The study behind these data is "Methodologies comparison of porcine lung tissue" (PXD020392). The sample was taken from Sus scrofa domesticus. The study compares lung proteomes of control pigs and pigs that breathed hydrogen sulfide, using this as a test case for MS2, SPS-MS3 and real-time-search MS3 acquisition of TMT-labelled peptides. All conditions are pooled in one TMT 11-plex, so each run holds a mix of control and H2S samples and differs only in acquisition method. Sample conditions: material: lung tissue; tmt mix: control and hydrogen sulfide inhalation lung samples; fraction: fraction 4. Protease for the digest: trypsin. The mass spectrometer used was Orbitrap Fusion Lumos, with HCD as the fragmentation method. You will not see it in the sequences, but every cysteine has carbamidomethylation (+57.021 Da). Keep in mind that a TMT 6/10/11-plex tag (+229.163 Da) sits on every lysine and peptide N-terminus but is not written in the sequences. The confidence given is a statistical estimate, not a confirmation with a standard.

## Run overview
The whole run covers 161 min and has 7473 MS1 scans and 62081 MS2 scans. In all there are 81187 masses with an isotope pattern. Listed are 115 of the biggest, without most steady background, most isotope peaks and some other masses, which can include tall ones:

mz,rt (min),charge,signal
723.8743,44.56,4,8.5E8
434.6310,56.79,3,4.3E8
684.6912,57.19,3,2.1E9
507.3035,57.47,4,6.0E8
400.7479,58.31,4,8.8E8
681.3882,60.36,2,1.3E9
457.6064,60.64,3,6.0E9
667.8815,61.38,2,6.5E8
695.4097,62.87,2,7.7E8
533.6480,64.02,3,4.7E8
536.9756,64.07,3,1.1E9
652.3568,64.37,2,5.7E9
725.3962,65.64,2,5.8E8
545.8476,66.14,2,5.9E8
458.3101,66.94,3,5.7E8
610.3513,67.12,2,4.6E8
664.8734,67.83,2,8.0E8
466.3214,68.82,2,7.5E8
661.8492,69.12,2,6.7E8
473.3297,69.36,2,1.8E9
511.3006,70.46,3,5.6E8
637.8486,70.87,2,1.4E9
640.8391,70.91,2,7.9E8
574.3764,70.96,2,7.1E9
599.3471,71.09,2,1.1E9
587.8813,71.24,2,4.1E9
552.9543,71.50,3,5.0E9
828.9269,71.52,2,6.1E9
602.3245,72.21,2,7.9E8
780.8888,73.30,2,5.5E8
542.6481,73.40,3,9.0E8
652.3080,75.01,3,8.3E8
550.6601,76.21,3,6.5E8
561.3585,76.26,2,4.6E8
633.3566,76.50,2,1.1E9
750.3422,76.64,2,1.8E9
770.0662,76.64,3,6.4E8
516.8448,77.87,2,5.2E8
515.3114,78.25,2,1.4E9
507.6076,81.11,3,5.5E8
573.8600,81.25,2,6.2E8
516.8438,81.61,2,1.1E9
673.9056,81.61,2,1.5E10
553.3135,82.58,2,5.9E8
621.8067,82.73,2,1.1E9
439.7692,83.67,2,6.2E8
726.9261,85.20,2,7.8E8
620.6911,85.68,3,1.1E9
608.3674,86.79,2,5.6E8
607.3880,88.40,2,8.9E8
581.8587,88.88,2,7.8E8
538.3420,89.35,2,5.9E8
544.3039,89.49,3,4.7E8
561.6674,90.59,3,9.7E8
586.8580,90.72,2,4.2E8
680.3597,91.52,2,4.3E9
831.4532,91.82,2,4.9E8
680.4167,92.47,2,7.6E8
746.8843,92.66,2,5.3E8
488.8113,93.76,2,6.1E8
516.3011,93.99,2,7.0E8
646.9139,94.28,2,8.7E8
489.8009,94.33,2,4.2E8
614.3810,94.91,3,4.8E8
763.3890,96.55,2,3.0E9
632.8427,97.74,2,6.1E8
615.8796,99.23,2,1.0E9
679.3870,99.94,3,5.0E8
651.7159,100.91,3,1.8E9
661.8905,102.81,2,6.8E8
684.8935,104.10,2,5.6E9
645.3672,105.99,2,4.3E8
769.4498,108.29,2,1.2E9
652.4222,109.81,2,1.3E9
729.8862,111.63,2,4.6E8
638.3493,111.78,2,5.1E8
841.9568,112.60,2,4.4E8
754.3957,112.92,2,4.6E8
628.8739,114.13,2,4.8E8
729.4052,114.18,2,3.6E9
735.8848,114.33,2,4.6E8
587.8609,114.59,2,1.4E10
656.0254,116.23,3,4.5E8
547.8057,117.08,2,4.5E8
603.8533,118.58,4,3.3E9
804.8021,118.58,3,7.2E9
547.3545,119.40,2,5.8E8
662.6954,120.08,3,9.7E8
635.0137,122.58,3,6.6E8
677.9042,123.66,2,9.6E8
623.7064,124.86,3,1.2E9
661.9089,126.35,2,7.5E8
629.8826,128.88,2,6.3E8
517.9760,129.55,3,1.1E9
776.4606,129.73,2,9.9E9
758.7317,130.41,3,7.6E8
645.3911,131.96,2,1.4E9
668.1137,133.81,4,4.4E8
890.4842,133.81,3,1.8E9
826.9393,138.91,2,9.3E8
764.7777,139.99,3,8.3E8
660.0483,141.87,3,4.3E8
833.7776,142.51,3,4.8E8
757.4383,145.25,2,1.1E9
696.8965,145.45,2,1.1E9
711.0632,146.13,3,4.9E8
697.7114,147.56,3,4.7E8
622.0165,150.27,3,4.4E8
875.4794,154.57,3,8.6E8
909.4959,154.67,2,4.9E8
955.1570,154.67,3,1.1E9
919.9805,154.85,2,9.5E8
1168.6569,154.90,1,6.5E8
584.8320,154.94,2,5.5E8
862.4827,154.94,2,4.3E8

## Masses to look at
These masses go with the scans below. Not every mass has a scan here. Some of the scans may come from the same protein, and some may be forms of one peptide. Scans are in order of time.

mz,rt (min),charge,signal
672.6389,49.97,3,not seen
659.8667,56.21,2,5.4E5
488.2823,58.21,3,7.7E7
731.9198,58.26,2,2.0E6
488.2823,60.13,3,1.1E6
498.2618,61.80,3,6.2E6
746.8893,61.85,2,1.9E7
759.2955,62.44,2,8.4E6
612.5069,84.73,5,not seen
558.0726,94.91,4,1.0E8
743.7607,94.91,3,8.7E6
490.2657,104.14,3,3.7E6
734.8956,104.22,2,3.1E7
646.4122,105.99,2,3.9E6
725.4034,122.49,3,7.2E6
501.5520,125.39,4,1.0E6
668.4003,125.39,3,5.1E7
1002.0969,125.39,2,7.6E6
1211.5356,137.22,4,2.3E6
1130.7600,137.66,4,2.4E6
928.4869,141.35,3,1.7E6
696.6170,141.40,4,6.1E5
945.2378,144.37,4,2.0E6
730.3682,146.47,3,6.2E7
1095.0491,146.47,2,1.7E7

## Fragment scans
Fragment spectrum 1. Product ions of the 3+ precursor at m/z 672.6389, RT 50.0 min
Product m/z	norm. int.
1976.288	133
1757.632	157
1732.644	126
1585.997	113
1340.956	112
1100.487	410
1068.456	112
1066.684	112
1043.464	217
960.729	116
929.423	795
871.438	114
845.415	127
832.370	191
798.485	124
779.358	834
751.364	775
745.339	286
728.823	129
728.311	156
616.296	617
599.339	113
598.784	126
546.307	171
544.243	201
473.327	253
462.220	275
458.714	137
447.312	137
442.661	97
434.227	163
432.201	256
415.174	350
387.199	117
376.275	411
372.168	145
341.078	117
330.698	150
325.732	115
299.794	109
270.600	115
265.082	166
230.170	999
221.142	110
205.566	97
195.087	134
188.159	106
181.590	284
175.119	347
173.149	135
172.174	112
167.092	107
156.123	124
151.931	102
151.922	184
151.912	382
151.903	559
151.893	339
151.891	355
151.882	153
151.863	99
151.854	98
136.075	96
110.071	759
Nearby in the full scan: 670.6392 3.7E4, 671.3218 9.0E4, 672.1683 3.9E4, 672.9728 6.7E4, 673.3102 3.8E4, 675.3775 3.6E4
Proposed sequence: CAPGYHGN[Deamidated]PSQGQPCR (0.70) / CAPGYHGNPSQGQPCR at M+1 (0.15) / something else (0.15)
Either deamidation, or the instrument picked a heavier isotope.
Explained peaks for the first candidate:
110.071,imm. H
136.075,imm. Y
175.119,y1
230.170,intact tag
415.174,y3-NH3
432.201,y3
544.243,b8 2+
728.311,y6-NH3
728.823,b12 2+
745.339,y6
832.370,y7
929.423,y8

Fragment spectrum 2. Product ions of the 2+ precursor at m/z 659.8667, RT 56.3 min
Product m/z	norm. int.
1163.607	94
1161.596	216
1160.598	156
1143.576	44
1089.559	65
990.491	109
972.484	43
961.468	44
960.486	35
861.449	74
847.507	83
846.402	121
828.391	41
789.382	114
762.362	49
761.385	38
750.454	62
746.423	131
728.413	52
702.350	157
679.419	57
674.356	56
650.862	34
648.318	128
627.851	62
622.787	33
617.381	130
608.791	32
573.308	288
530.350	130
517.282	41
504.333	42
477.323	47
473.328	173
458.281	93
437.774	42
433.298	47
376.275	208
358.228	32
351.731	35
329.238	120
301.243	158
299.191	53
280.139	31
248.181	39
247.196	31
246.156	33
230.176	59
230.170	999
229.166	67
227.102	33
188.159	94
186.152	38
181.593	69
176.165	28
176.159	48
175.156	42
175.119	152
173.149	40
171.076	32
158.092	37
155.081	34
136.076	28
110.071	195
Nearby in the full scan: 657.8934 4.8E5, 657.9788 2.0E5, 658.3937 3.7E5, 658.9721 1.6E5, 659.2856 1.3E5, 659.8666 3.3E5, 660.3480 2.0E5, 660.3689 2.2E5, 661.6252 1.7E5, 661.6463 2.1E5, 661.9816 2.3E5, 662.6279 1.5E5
Proposed sequence: VEN[Deamidated]ESGPK (0.99)
Explained peaks:
230.170,intact tag
301.243,a1
329.238,b1
376.275,y1
458.281,b2
473.328,y2
530.350,y3
573.308,b3
617.381,y4
650.862,p-H2O 2+
674.356,a4
702.350,b4
728.413,y5-H2O
746.423,y5
761.385,a5
789.382,b5
828.391,b6-H2O
846.402,b6
861.449,y6
972.484,y7-H2O
990.491,y7

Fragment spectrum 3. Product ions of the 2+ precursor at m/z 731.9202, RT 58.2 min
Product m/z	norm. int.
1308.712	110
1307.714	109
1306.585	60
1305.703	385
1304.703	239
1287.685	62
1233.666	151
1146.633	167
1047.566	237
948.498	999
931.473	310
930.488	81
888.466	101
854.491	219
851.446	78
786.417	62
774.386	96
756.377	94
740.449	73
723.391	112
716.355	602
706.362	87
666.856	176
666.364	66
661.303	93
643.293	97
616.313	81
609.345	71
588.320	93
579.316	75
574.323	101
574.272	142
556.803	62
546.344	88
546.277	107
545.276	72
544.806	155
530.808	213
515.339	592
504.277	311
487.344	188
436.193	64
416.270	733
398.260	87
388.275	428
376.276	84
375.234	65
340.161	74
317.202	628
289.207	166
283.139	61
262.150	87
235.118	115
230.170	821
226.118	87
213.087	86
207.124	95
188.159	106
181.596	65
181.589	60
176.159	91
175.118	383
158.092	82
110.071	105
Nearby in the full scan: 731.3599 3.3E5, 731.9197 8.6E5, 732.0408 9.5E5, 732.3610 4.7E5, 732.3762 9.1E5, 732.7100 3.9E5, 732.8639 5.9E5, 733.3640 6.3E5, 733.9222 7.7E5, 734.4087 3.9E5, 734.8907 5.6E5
Proposed sequence: SVVPQGGPHSLR (0.99)
Explained peaks:
110.071,imm. H
158.092,y1-NH3
175.118,y1
207.124,internal PH-CO
226.118,internal PQ
230.170,intact tag
235.118,internal PH
283.139,internal PQG
289.207,a1
317.202,b1
340.161,internal PQGG
375.234,y3
388.275,a2
398.260,b2-H2O
416.270,b2
487.344,a3
515.339,b3
544.806,b9 2+
574.272,internal PQGGPH
579.316,b10-H2O 2+
588.320,b10 2+
609.345,y5
666.364,y6
706.362,y7-NH3
723.391,y7
740.449,b5
851.446,y8
854.491,b7
930.488,y9-H2O
931.473,y9-NH3
948.498,y9
1047.566,y10
1146.633,y11

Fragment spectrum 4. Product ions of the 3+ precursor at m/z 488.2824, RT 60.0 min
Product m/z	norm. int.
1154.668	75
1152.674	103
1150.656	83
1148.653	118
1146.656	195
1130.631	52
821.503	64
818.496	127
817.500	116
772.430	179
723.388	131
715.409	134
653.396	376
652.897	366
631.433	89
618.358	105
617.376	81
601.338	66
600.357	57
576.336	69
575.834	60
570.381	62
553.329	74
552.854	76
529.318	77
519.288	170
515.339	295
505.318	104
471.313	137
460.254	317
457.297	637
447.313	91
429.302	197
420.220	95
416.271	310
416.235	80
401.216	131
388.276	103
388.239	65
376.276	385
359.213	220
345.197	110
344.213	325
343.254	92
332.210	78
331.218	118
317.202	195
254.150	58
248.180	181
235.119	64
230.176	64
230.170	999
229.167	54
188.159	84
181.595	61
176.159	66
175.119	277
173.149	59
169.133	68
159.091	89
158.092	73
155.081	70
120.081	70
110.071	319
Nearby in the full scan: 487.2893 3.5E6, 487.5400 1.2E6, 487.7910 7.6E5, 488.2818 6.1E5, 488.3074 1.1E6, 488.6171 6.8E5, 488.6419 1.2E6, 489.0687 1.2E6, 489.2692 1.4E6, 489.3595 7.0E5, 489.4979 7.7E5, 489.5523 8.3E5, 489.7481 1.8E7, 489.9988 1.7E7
Same neutral mass as scan 3, in a different charge state, but 2 min later. The peaks in common include scan 3's b1, b2, b3, y1 and y7.
Proposed sequence: SVVPQGGPHSLR (0.90)
Explained peaks:
110.071,imm. H
158.092,y1-NH3
175.119,y1
230.170,intact tag
317.202,b1
388.276,a2
416.271,b2
515.339,b3
723.388,y7

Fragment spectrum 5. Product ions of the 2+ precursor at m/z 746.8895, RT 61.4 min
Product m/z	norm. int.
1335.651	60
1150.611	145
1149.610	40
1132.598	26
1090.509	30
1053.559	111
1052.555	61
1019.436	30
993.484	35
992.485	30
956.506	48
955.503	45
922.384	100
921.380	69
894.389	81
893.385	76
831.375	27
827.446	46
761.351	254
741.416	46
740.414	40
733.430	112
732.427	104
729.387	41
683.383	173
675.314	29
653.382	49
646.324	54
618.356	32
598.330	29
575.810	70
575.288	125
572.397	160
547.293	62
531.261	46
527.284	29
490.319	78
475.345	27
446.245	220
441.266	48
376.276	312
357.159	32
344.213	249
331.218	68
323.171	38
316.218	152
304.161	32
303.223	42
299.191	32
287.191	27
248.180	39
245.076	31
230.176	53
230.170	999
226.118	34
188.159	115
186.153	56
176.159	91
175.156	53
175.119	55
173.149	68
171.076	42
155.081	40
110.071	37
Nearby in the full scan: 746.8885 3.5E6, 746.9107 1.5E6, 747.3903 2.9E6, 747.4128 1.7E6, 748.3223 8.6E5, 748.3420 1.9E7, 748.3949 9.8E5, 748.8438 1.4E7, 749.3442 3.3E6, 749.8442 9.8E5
Proposed sequence: TDEADCPVK (0.99)
Explained peaks:
230.170,intact tag
303.223,a1
331.218,b1
357.159,internal CPV
376.276,y1
446.245,b2
475.345,y2
547.293,a3
572.397,y3
575.288,b3
646.324,b4
732.427,y4
761.351,b5
893.385,a6
894.389,a6 iso1
921.380,b6
Probably co-isolated: NPPGASSYNK, charge 2, m/z 746.91; its peaks: b2 441.266, y2 490.319, y3 653.382, y4 740.414, y5 827.446, y7 955.503, y8 1052.555, y9 1149.610

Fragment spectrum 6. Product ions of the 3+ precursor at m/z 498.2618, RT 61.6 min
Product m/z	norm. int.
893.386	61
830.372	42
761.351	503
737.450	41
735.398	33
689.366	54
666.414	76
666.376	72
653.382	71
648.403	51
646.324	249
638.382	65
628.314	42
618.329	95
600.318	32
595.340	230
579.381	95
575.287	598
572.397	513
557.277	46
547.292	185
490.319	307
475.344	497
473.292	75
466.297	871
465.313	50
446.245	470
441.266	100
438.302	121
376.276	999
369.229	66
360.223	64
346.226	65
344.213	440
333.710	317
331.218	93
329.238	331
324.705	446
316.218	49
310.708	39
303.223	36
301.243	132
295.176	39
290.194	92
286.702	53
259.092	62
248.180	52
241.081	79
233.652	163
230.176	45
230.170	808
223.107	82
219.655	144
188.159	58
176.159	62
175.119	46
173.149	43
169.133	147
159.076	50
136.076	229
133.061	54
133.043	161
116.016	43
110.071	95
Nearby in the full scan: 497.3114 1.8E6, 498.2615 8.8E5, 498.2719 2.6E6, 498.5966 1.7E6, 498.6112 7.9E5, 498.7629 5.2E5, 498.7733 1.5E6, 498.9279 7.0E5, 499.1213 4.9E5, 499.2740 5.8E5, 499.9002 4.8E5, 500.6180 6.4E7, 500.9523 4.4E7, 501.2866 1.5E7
Same neutral mass as scan 5, at another charge and at about the same time. Shared peaks include scan 5's b1, b2, b3, b4, b5, y1, y2 and y3.
Proposed sequence: TDEADCPVK (0.99)
Explained peaks:
133.043,imm. C(cam)
230.170,intact tag
286.702,y3 2+
303.223,a1
331.218,b1
376.276,y1
446.245,b2
475.344,y2
547.292,a3
557.277,b3-H2O
572.397,y3
575.287,b3
618.329,a4
628.314,b4-H2O
646.324,b4
761.351,b5

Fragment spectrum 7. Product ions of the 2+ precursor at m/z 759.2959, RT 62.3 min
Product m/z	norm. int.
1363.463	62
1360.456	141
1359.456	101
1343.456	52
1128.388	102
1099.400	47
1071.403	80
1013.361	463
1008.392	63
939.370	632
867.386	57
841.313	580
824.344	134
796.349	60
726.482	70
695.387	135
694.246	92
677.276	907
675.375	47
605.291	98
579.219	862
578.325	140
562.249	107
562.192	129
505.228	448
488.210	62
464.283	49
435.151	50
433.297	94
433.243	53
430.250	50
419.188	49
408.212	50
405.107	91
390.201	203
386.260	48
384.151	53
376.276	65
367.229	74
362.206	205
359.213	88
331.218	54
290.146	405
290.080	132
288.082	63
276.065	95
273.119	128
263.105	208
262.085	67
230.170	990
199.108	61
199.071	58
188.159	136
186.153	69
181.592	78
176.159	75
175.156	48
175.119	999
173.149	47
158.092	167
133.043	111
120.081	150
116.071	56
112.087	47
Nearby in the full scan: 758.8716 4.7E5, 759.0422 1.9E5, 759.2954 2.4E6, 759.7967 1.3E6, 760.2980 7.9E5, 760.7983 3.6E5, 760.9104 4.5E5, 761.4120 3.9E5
Proposed sequence: CDGDFDCEDR (0.99)
Explained peaks:
112.087,imm. R-NH3
120.081,imm. F
133.043,imm. C(cam)
158.092,y1-NH3
175.119,y1
230.170,intact tag
262.085,internal CE-CO
273.119,y2-NH3
276.065,internal DC
288.082,internal DGD
290.080,internal CE
290.146,y2
362.206,a1
390.201,b1
405.107,internal DCE
419.188,y3
435.151,internal DGDF
505.228,b2
562.192,y4-NH3
562.249,b3
579.219,y4
677.276,b4
694.246,y5
796.349,a5
824.344,b5
841.313,y6
939.370,b6
1013.361,y8
1071.403,a7
1099.400,b7
1128.388,y9

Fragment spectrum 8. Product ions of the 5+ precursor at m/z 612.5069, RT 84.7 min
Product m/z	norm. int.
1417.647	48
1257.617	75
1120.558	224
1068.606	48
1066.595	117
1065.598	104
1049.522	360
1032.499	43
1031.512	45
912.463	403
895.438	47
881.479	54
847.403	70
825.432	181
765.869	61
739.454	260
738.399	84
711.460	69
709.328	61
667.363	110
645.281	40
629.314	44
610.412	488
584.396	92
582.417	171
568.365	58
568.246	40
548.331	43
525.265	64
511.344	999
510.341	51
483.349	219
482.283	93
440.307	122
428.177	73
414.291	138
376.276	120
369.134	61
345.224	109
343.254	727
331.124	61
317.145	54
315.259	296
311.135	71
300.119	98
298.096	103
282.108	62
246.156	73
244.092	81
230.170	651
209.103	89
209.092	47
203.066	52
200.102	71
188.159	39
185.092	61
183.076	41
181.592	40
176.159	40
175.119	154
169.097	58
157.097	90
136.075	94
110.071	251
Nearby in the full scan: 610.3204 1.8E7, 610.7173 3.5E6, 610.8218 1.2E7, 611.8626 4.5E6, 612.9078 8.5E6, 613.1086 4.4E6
Proposed sequence: LPAVEPSDQAQYLCHAHSSAGQHVAR (0.99)
Explained peaks:
110.071,imm. H
136.075,imm. Y
157.097,internal PS-CO
169.097,internal PA
175.119,y1
185.092,internal PS
200.102,internal QA
203.066,internal SD
209.103,internal HA
230.170,intact tag
244.092,internal DQ
246.156,y2
282.108,internal PSD-H2O
298.096,internal CH
300.119,internal PSD
315.259,a1
331.124,internal SDQ
343.254,b1
345.224,y3
369.134,internal CHA
428.177,internal PSDQ
440.307,b2
482.283,y4
483.349,a3
511.344,b3
525.265,y10 2+
582.417,a4
610.412,b4
629.314,y12 2+
667.363,y6
709.328,y13 2+
711.460,a5
738.399,y7
739.454,b5
765.869,y14 2+
825.432,y8
847.403,y15 2+
895.438,y9-NH3
912.463,y9
1031.512,y10-H2O
1032.499,y10-NH3
1049.522,y10
1120.558,y11
1257.617,y12
1417.647,y13

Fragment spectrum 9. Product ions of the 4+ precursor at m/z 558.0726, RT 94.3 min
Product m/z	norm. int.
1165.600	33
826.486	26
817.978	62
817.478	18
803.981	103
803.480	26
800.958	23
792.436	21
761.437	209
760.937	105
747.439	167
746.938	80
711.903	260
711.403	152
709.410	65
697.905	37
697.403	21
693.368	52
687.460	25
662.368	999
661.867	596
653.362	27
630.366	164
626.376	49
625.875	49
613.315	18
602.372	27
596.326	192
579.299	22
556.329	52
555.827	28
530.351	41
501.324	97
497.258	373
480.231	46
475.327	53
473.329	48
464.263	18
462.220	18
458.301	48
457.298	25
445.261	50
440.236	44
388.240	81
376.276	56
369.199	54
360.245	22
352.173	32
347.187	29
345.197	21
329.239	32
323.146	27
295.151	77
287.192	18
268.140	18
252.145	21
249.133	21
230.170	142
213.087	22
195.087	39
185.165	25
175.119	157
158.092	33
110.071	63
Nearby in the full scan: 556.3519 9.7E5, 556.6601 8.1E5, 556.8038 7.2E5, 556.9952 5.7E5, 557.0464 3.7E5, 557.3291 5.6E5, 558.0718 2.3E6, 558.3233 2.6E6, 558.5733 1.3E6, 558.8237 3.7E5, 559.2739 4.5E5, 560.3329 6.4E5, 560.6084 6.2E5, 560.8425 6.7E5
Proposed sequence: GTLEPVQRPDVVLVGAGHR (0.99)
Explained peaks:
110.071,imm. H
158.092,y1-NH3
175.119,y1
195.087,internal GH
213.087,internal PD
230.170,intact tag
249.133,y5 2+
287.192,b1
295.151,y2-NH3
323.146,internal GAGH
352.173,y3-NH3
360.245,a2
369.199,y3
388.240,b2
440.236,y4
473.329,a3
480.231,y5-NH3
497.258,y5
501.324,b3
555.827,b8 2+
579.299,y6-NH3
596.326,y6
602.372,a4
630.366,b4
661.867,b10 2+
693.368,internal PVQRPD
709.410,y7
711.403,b11 2+
711.903,b11 2+ iso1
760.937,b12 2+
817.478,b13 2+
826.486,b6

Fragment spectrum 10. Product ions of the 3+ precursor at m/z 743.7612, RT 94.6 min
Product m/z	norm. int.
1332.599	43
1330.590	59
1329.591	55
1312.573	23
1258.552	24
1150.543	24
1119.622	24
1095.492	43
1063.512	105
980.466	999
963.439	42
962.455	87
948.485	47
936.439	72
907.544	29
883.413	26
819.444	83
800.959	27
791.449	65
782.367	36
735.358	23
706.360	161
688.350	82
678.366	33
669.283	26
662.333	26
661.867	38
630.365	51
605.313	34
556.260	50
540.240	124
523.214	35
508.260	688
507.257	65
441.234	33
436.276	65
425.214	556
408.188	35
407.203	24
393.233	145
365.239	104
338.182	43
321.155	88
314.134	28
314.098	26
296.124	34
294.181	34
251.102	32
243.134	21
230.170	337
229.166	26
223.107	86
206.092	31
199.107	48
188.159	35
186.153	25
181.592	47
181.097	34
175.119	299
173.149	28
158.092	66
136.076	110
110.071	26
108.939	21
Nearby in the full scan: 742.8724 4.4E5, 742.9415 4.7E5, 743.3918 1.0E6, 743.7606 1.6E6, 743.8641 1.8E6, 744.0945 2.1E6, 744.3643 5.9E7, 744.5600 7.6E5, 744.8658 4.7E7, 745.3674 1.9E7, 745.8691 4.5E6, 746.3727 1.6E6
The same neutral mass as scan 9, in a different charge state and at about the same time. The peaks in common include that scan's b4, b10 2+ and y1.
Proposed sequence: GTLEPVQRPDVVLVGAGHR (0.60) / something else (0.40)
Explained peaks:
110.071,imm. H
158.092,y1-NH3
175.119,y1
230.170,intact tag
630.365,b4
661.867,b10 2+
791.449,y8-NH3
907.544,y9
1119.622,y11

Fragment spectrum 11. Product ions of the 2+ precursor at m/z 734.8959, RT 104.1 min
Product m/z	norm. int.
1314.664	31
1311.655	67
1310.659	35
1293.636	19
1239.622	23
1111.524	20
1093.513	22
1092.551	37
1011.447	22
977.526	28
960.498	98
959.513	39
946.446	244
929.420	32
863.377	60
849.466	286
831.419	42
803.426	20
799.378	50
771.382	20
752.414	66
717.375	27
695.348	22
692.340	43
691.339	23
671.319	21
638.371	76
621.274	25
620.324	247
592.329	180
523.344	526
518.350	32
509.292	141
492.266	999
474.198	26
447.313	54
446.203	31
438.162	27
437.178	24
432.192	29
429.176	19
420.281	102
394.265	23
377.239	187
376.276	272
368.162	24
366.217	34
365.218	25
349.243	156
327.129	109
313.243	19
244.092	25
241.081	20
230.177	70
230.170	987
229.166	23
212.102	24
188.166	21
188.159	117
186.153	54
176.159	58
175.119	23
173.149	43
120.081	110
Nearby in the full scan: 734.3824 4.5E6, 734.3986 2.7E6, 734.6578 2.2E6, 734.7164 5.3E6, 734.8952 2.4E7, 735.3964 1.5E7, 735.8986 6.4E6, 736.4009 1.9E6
Proposed sequence: FDQPNDFK (0.99)
Explained peaks:
120.081,imm. F
212.102,internal PN
230.170,intact tag
244.092,internal DQ
327.129,internal PND
349.243,a1
376.276,y1
377.239,b1
474.198,internal PNDF
492.266,b2
523.344,y2
592.329,a3
620.324,b3
638.371,y3
717.375,b4
752.414,y4
803.426,a5
831.419,b5
849.466,y5
929.420,b6-NH3
946.446,b6
959.513,y6-H2O
960.498,y6-NH3
977.526,y6
1092.551,y7
1093.513,b7

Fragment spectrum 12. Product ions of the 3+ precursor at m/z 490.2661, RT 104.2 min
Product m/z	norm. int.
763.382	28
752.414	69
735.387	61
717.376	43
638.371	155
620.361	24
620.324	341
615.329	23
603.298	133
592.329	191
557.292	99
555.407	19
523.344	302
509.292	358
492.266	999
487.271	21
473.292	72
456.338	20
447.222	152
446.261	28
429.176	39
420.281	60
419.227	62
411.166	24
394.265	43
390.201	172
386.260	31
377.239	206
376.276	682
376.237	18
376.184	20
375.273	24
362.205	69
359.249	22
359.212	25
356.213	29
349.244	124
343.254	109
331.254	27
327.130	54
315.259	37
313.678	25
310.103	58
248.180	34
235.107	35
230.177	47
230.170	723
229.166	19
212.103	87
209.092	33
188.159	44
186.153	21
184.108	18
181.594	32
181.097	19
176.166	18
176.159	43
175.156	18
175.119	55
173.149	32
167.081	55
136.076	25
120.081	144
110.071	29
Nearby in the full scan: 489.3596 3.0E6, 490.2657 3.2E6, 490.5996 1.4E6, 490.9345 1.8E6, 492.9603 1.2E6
The same neutral mass as scan 11, at another charge and at about the same time. The peaks in common include scan 11's b1, b2, b3, b4, y1, y2, y3 and y4.
Proposed sequence: FDQPNDFK (0.99)
Explained peaks:
120.081,imm. F
184.108,internal PN-CO
212.103,internal PN
230.170,intact tag
327.130,internal PND
349.244,a1
359.249,y1-NH3
376.276,y1
377.239,b1
492.266,b2
523.344,y2
592.329,a3
603.298,b3-NH3
620.324,b3
620.361,y3-H2O
638.371,y3
717.376,b4
735.387,y4-NH3
752.414,y4

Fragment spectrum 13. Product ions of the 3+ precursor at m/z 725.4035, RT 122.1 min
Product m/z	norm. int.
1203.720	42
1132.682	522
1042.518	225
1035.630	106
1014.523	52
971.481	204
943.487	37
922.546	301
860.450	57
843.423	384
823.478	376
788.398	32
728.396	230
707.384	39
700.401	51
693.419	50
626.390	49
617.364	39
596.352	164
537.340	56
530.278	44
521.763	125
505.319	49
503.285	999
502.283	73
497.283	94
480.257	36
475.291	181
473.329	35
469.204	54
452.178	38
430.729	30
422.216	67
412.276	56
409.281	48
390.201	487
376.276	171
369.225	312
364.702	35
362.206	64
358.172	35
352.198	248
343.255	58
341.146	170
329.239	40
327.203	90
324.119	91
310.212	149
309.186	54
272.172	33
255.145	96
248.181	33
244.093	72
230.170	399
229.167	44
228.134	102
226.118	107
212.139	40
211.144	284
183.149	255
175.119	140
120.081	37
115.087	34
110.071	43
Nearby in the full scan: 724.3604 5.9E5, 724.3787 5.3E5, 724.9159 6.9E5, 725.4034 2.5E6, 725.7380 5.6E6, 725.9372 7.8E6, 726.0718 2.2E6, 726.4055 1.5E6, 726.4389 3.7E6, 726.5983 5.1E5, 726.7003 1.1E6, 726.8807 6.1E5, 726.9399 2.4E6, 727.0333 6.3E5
Proposed sequence: CLPQDQAPLVVQVQPPR (0.99)
Explained peaks:
175.119,y1
183.149,internal LP-CO
211.144,internal LP
226.118,internal PQ
228.134,internal VQ
230.170,intact tag
244.093,internal QD
255.145,y2-NH3
272.172,y2
310.212,internal PLV
327.203,internal VVQ
341.146,internal PQD
352.198,y3-NH3
362.206,a1
369.225,y3
390.201,b1
409.281,internal PLVV
469.204,internal PQDQ
475.291,a2
480.257,y4-NH3
497.283,y4
503.285,b2
537.340,internal PLVVQ
596.352,y5
700.401,a4
707.384,y6-NH3
728.396,b4
823.478,y7
843.423,b5
922.546,y8
943.487,a6
971.481,b6
1014.523,a7
1035.630,y9
1042.518,b7
1132.682,y10
1203.720,y11

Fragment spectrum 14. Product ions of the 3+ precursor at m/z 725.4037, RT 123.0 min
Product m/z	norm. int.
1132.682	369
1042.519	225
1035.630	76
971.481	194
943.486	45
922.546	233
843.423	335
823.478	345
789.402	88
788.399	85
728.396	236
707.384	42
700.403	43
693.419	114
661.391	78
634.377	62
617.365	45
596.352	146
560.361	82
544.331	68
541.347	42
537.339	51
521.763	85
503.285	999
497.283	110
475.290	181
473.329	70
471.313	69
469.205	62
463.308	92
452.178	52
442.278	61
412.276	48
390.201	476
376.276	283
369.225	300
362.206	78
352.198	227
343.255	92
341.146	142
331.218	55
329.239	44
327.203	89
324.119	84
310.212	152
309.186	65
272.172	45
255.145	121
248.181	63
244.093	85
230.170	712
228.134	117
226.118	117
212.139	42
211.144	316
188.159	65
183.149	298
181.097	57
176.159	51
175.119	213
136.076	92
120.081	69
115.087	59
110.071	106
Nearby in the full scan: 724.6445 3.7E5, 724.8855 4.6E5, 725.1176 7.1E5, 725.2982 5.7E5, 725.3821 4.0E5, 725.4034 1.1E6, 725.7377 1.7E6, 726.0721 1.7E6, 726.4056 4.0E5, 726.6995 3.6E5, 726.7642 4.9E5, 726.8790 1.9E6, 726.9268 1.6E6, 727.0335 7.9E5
The same precursor as scan 13. Recurring here: that scan's y2, y3, y4, y5, y7, y8, y9 and y10.
Proposed sequence: CLPQDQAPLVVQVQPPR (0.99)
Explained peaks:
175.119,y1
183.149,internal LP-CO
211.144,internal LP
226.118,internal PQ
228.134,internal VQ
230.170,intact tag
244.093,internal QD
255.145,y2-NH3
272.172,y2
310.212,internal PLV
327.203,internal VVQ
341.146,internal PQD
352.198,y3-NH3
362.206,a1
369.225,y3
390.201,b1
469.205,internal PQDQ
475.290,a2
497.283,y4
503.285,b2
537.339,internal PLVVQ
596.352,y5
700.403,a4
707.384,y6-NH3
728.396,b4
823.478,y7
843.423,b5
922.546,y8
943.486,a6
971.481,b6
1035.630,y9
1042.519,b7
1132.682,y10

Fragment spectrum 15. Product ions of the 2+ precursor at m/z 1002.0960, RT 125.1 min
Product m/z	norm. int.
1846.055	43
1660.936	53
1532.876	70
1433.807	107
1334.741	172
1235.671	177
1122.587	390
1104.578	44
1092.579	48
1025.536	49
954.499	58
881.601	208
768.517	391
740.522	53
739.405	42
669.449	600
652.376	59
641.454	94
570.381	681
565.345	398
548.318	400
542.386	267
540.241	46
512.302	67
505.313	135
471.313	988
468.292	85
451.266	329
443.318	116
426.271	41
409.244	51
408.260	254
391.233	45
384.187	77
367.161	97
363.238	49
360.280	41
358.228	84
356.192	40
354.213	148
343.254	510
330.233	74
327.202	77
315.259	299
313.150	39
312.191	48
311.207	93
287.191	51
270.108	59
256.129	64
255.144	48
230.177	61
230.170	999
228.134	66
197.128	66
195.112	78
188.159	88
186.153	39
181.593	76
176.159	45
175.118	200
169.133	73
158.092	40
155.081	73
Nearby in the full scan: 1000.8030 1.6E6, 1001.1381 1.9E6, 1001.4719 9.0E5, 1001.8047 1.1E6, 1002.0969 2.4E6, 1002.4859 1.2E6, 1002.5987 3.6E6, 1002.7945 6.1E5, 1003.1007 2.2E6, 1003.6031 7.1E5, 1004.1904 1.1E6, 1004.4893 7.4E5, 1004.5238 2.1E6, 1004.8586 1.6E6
Proposed sequence: IQVVVLPASGASSPPPVR (0.99)
Explained peaks:
158.092,y1-NH3
169.133,internal PV-CO
175.118,y1
195.112,internal PP
197.128,internal PV
228.134,internal QV
230.170,intact tag
256.129,internal PAS
313.150,internal PASG
315.259,a1
327.202,internal QVV
343.254,b1
354.213,y3-NH3
384.187,internal PASGA
391.233,internal PPPV
426.271,internal QVVV
443.318,a2
451.266,y4-NH3
468.292,y4
471.313,b2
542.386,a3
548.318,y5-NH3
565.345,y5
570.381,b3
641.454,a4
652.376,y6
669.449,b4
739.405,y7
740.522,a5
768.517,b5
881.601,b6
954.499,y10
1025.536,y11
1104.578,y12-H2O
1122.587,y12
1235.671,y13
1334.741,y14
1433.807,y15
1532.876,y16
1660.936,y17

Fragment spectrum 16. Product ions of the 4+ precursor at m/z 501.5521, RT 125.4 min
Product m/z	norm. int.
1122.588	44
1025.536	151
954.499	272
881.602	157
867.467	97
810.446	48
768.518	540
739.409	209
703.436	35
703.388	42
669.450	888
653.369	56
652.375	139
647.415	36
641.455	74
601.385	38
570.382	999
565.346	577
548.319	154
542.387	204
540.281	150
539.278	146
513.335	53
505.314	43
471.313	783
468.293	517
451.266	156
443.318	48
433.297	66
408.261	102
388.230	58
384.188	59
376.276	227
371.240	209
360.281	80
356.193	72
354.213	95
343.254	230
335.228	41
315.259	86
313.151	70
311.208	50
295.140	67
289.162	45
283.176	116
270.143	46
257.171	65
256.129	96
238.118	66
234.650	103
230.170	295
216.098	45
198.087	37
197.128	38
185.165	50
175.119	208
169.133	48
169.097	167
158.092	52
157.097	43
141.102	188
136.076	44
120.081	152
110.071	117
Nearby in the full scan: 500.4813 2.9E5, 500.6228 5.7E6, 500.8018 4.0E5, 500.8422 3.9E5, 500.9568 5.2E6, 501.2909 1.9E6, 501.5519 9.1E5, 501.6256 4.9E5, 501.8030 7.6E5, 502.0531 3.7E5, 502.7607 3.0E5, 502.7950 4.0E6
Same neutral mass as scan 15, in a different charge state and at about the same time. Shared peaks include that scan's y1, y4, y5, y6, y7, y10, y11 and y12.
Proposed sequence: IQVVVLPASGASSPPPVR (0.99)
Explained peaks:
141.102,internal PA-CO
158.092,y1-NH3
169.097,internal PA
169.133,internal PV-CO
175.119,y1
197.128,internal PV
198.087,internal ASG-H2O
216.098,internal ASG
230.170,intact tag
234.650,y4 2+
238.118,internal PAS-H2O
256.129,internal PAS
283.176,y5 2+
313.151,internal PASG
315.259,a1
343.254,b1
354.213,y3-NH3
371.240,y3
384.188,internal PASGA
443.318,a2
451.266,y4-NH3
468.293,y4
471.313,b2
542.387,a3
548.319,y5-NH3
565.346,y5
570.382,b3
641.455,a4
652.375,y6
669.450,b4
739.409,y7
768.518,b5
810.446,y8
867.467,y9
881.602,b6
954.499,y10
1025.536,y11
1122.588,y12

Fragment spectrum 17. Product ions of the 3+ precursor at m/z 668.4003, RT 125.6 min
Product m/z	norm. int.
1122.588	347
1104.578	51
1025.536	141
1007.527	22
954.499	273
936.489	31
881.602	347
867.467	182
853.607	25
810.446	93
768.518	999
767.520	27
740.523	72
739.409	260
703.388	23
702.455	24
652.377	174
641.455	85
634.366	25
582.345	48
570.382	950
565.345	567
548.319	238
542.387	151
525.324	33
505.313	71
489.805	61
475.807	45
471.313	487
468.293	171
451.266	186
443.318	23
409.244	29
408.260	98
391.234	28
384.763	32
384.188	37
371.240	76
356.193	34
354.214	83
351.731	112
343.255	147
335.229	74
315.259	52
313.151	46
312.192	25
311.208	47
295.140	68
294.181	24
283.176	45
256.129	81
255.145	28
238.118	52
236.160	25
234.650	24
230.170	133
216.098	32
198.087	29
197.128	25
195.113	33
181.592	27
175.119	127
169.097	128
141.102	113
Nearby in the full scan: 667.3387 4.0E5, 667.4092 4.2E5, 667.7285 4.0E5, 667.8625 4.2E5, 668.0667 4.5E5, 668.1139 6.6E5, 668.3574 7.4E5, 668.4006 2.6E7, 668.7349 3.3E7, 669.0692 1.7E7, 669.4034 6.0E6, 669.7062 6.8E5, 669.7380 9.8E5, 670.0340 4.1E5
The same neutral mass as scan 16, at another charge and at about the same time. Recurring here: scan 16's y5 2+, y6, y7, y8, y9, y10, y11 and y12.
Proposed sequence: IQVVVLPASGASSPPPVR (0.99)
Explained peaks:
141.102,internal PA-CO
169.097,internal PA
175.119,y1
195.113,internal PP
197.128,internal PV
198.087,internal ASG-H2O
216.098,internal ASG
230.170,intact tag
234.650,y4 2+
238.118,internal PAS-H2O
256.129,internal PAS
283.176,y5 2+
294.181,internal PPV
313.151,internal PASG
315.259,a1
343.255,b1
354.214,y3-NH3
371.240,y3
384.188,internal PASGA
391.234,internal PPPV
443.318,a2
451.266,y4-NH3
468.293,y4
471.313,b2
542.387,a3
548.319,y5-NH3
565.345,y5
570.382,b3
634.366,y6-H2O
652.377,y6
739.409,y7
740.523,a5
768.518,b5
810.446,y8
853.607,a6
867.467,y9
881.602,b6
936.489,y10-H2O
954.499,y10
1007.527,y11-H2O
1025.536,y11
1104.578,y12-H2O
1122.588,y12

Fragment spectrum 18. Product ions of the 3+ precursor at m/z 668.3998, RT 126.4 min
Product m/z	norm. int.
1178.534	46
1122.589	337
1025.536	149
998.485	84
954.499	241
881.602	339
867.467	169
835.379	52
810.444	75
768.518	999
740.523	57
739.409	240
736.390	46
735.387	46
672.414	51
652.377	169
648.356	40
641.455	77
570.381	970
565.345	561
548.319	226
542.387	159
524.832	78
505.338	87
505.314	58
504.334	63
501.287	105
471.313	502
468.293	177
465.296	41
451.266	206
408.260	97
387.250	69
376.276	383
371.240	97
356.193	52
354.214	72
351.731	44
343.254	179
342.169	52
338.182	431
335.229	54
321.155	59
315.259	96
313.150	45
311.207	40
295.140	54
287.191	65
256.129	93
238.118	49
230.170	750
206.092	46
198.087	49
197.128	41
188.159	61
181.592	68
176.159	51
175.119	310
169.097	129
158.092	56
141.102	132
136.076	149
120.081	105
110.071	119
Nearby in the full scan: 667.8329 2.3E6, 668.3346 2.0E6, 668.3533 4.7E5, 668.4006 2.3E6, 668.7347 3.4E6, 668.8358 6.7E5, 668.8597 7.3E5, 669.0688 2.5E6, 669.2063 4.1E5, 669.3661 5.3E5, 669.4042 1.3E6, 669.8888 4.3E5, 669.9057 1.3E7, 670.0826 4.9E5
The same neutral mass as scan 15, in a different charge state. The peaks in common include that scan's y1, y4, y5, y6, y7, y10, y11 and y12.
Proposed sequence: IQVVVLPASGASSPPPVR (0.99)
Explained peaks:
141.102,internal PA-CO
158.092,y1-NH3
169.097,internal PA
175.119,y1
197.128,internal PV
230.170,intact tag
238.118,internal PAS-H2O
256.129,internal PAS
313.150,internal PASG
315.259,a1
343.254,b1
354.214,y3-NH3
371.240,y3
451.266,y4-NH3
468.293,y4
471.313,b2
542.387,a3
548.319,y5-NH3
565.345,y5
570.381,b3
652.377,y6
739.409,y7
740.523,a5
768.518,b5
810.444,y8
867.467,y9
881.602,b6
954.499,y10
1025.536,y11
1122.589,y12

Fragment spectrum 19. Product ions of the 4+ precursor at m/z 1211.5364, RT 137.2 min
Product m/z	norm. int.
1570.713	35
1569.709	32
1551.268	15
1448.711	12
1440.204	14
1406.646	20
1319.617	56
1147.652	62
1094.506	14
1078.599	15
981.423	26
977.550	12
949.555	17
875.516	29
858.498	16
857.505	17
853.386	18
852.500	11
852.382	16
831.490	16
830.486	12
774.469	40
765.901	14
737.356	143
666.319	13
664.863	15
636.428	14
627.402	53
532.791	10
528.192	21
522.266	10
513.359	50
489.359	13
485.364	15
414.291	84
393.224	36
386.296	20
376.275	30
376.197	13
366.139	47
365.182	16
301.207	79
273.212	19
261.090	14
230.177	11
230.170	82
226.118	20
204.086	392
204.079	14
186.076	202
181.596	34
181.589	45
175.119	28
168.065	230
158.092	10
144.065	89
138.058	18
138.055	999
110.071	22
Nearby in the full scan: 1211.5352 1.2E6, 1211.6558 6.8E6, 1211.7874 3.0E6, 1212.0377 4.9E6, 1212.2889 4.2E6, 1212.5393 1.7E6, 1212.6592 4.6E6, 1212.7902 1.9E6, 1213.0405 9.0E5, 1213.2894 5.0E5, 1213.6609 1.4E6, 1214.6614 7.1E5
Proposed sequence: no confident match

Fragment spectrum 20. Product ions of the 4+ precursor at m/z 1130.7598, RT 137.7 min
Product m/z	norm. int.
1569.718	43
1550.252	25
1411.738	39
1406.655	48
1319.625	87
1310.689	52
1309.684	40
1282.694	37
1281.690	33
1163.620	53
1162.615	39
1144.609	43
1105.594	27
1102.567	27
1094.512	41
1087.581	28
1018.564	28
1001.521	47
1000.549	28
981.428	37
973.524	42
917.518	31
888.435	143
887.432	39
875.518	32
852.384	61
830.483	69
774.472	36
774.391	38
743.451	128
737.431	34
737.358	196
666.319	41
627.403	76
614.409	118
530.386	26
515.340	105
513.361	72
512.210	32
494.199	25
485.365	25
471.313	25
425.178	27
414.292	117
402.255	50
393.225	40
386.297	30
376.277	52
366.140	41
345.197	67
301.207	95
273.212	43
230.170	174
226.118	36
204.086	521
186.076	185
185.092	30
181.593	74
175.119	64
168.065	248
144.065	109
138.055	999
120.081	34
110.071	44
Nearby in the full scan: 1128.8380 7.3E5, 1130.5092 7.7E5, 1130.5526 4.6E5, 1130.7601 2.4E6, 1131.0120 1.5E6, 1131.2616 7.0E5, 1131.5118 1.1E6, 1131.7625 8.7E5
Proposed sequence: unknown

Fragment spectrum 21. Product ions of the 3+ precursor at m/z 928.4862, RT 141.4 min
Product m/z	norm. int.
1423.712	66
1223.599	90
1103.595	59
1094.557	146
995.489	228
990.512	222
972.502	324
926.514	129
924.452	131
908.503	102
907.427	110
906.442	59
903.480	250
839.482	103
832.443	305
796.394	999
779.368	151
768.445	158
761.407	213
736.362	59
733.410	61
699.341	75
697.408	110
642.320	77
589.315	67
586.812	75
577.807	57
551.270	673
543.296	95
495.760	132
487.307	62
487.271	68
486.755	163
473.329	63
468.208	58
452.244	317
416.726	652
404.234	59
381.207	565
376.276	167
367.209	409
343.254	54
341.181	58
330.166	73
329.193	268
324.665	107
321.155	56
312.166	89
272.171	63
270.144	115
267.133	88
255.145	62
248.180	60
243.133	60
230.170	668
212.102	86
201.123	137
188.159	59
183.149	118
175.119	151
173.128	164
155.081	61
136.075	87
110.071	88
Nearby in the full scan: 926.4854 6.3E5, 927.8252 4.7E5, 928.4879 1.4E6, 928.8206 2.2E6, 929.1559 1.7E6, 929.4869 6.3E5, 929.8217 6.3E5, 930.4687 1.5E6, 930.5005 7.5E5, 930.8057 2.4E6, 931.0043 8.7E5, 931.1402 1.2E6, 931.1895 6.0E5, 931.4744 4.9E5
Proposed sequence: SSM[Oxidation]PLAASISAVSLEVAQPGPSEGPR (0.99)
Explained peaks:
155.081,internal PG
173.128,internal SI-CO
175.119,y1
201.123,internal SI
230.170,intact tag
243.133,internal LE
255.145,y2-NH3
272.171,y2
312.166,y3-NH3
329.193,y3
330.166,internal SLE
404.234,b2
468.208,internal PGPSE
487.271,b3-CH4SO
551.270,b3
642.320,y6
697.408,b5-CH4SO
699.341,y7
733.410,a5
761.407,b5
768.445,b6-CH4SO
779.368,y8-NH3
796.394,y8
832.443,b6
839.482,b7-CH4SO
903.480,b7
906.442,y9-H2O
907.427,y9-NH3
924.452,y9
926.514,b8-CH4SO
972.502,b8-H2O
990.512,b8
995.489,y10
1094.557,y11
1103.595,b9
1223.599,y12
1423.712,y14

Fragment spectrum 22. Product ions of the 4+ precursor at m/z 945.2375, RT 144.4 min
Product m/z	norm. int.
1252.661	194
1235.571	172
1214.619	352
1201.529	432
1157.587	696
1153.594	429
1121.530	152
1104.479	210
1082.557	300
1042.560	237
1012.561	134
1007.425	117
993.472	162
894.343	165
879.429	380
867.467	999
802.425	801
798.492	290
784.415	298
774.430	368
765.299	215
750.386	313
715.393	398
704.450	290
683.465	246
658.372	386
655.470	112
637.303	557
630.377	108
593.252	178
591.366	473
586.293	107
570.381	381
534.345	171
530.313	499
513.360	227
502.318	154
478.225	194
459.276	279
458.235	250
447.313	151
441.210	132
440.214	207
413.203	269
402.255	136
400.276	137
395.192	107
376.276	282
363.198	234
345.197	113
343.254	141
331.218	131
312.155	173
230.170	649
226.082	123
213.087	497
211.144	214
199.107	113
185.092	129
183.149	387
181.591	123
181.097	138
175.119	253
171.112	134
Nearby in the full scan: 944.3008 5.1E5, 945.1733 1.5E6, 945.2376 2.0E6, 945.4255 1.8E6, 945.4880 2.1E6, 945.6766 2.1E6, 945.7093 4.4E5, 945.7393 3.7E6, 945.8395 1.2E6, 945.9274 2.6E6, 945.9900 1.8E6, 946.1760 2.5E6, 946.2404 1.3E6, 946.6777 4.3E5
Proposed sequence: TAGAQGSPLSDPDVQITGNNIM[Oxidation]LVASQPALQGPER (0.70) / TAGAQGSPLSDP[Oxidation]DVQITGNNIMLVASQPALQGPER (0.20)
These differ only in where the modification sits.
Explained peaks for the first candidate:
175.119,y1
230.170,intact tag
312.155,internal PDV
331.218,b1
402.255,b2
413.203,internal PLSD
440.214,internal PDVQ
441.210,y4-NH3
458.235,y4
459.276,b3
502.318,a4
530.313,b4
586.293,y5
630.377,a5
658.372,b5
715.393,b6
774.430,a7
784.415,b7-H2O
802.425,b7
867.467,y8
1012.561,b9
1082.557,y10
1153.594,y11
1214.619,b11
1252.661,y12

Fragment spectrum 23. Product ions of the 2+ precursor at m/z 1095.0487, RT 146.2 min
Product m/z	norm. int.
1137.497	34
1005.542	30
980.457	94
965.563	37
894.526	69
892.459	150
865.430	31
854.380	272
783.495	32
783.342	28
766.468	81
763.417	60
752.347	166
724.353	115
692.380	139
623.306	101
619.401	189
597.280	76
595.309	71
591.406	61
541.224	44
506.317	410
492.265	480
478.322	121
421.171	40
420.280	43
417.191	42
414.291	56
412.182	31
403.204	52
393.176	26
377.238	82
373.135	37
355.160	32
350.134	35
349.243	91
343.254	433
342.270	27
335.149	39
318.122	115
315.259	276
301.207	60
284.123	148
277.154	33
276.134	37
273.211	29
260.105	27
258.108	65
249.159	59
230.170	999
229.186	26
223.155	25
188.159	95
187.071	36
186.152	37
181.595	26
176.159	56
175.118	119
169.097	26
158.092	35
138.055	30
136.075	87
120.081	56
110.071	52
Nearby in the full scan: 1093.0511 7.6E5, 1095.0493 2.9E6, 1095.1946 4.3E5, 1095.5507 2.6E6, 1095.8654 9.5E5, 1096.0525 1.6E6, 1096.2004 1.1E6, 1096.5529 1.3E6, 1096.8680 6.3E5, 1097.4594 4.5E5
Proposed sequence: LYIFQASPADAGEYVCR (0.99)
Explained peaks:
120.081,imm. F
136.075,imm. Y
158.092,y1-NH3
175.118,y1
230.170,intact tag
258.108,internal ADA
284.123,internal PAD
315.259,a1
318.122,y2-NH3
335.149,y2
343.254,b1
350.134,internal GEY
355.160,internal PADA
373.135,internal DAGE
412.182,internal PADAG
417.191,y3-NH3
421.171,internal AGEY
478.322,a2
506.317,b2
541.224,internal PADAGE
591.406,a3
597.280,y4
619.401,b3
766.468,b4
783.342,y6
854.380,y7
894.526,b5
965.563,b6
1137.497,y10
Probably co-isolated: ALYDAELSQMQTHISDTSVVLSM[Oxidation]DNNR, charge 3, m/z 1095.20; its peaks: y3 403.204, b2 414.291, b4 692.380, b5 763.417, b6 892.459, b7 1005.542

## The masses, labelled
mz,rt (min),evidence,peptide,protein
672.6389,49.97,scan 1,CAPGYHGN[Deamidated]PSQGQPCR (uncertain),Basement membrane-specific heparan sulfate proteoglycan core protein (A0A481BCW8)
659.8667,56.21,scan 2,VEN[Deamidated]ESGPK,Basement membrane-specific heparan sulfate proteoglycan core protein (A0A481BCW8)
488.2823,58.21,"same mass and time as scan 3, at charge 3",SVVPQGGPHSLR,Basement membrane-specific heparan sulfate proteoglycan core protein (A0A481BCW8)
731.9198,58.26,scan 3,SVVPQGGPHSLR,Basement membrane-specific heparan sulfate proteoglycan core protein (A0A481BCW8)
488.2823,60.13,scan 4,SVVPQGGPHSLR,Basement membrane-specific heparan sulfate proteoglycan core protein (A0A481BCW8)
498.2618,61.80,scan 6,TDEADCPVK,Basement membrane-specific heparan sulfate proteoglycan core protein (A0A481BCW8)
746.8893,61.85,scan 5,TDEADCPVK,Basement membrane-specific heparan sulfate proteoglycan core protein (A0A481BCW8)
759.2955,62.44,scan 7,CDGDFDCEDR,Basement membrane-specific heparan sulfate proteoglycan core protein (A0A481BCW8)
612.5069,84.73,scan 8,LPAVEPSDQAQYLCHAHSSAGQHVAR,Basement membrane-specific heparan sulfate proteoglycan core protein (A0A481BCW8)
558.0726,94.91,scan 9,GTLEPVQRPDVVLVGAGHR,Basement membrane-specific heparan sulfate proteoglycan core protein (A0A481BCW8)
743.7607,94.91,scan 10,GTLEPVQRPDVVLVGAGHR (uncertain),"Basement membrane-specific heparan sulfate proteoglycan core protein (A0A481BCW8), if the peptide is right"
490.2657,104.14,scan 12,FDQPNDFK,Basement membrane-specific heparan sulfate proteoglycan core protein (A0A481BCW8)
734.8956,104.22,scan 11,FDQPNDFK,Basement membrane-specific heparan sulfate proteoglycan core protein (A0A481BCW8)
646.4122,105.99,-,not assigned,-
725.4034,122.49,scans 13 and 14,CLPQDQAPLVVQVQPPR,a variant or close relative of Basement membrane-specific heparan sulfate proteoglycan core protein (A0A481BCW8)
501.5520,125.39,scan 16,IQVVVLPASGASSPPPVR,Basement membrane-specific heparan sulfate proteoglycan core protein (A0A481BCW8)
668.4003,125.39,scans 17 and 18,IQVVVLPASGASSPPPVR,Basement membrane-specific heparan sulfate proteoglycan core protein (A0A481BCW8)
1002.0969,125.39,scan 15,IQVVVLPASGASSPPPVR,Basement membrane-specific heparan sulfate proteoglycan core protein (A0A481BCW8)
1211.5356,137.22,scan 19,not assigned,-
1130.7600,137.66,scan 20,not assigned,-
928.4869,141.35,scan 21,SSM[Oxidation]PLAASISAVSLEVAQPGPSEGPR,Basement membrane-specific heparan sulfate proteoglycan core protein (A0A481BCW8)
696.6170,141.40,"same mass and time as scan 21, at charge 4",SSM[Oxidation]PLAASISAVSLEVAQPGPSEGPR,Basement membrane-specific heparan sulfate proteoglycan core protein (A0A481BCW8)
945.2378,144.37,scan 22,TAGAQGSPLSDPDVQITGNNIM[Oxidation]LVASQPALQGPER (site uncertain),Basement membrane-specific heparan sulfate proteoglycan core protein (A0A481BCW8)
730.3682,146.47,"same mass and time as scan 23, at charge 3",LYIFQASPADAGEYVCR,Basement membrane-specific heparan sulfate proteoglycan core protein (A0A481BCW8)
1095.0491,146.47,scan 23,LYIFQASPADAGEYVCR,Basement membrane-specific heparan sulfate proteoglycan core protein (A0A481BCW8)

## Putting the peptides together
- Scans 1, 2, 3, 4, 5, 6, 7, 8, 9, 11, 12, 13, 14, 15, 16, 17, 18, 21, 22 and 23: 13 peptides of Basement membrane-specific heparan sulfate proteoglycan core protein (A0A481BCW8) or of its close relatives. Scan 10 may belong here too.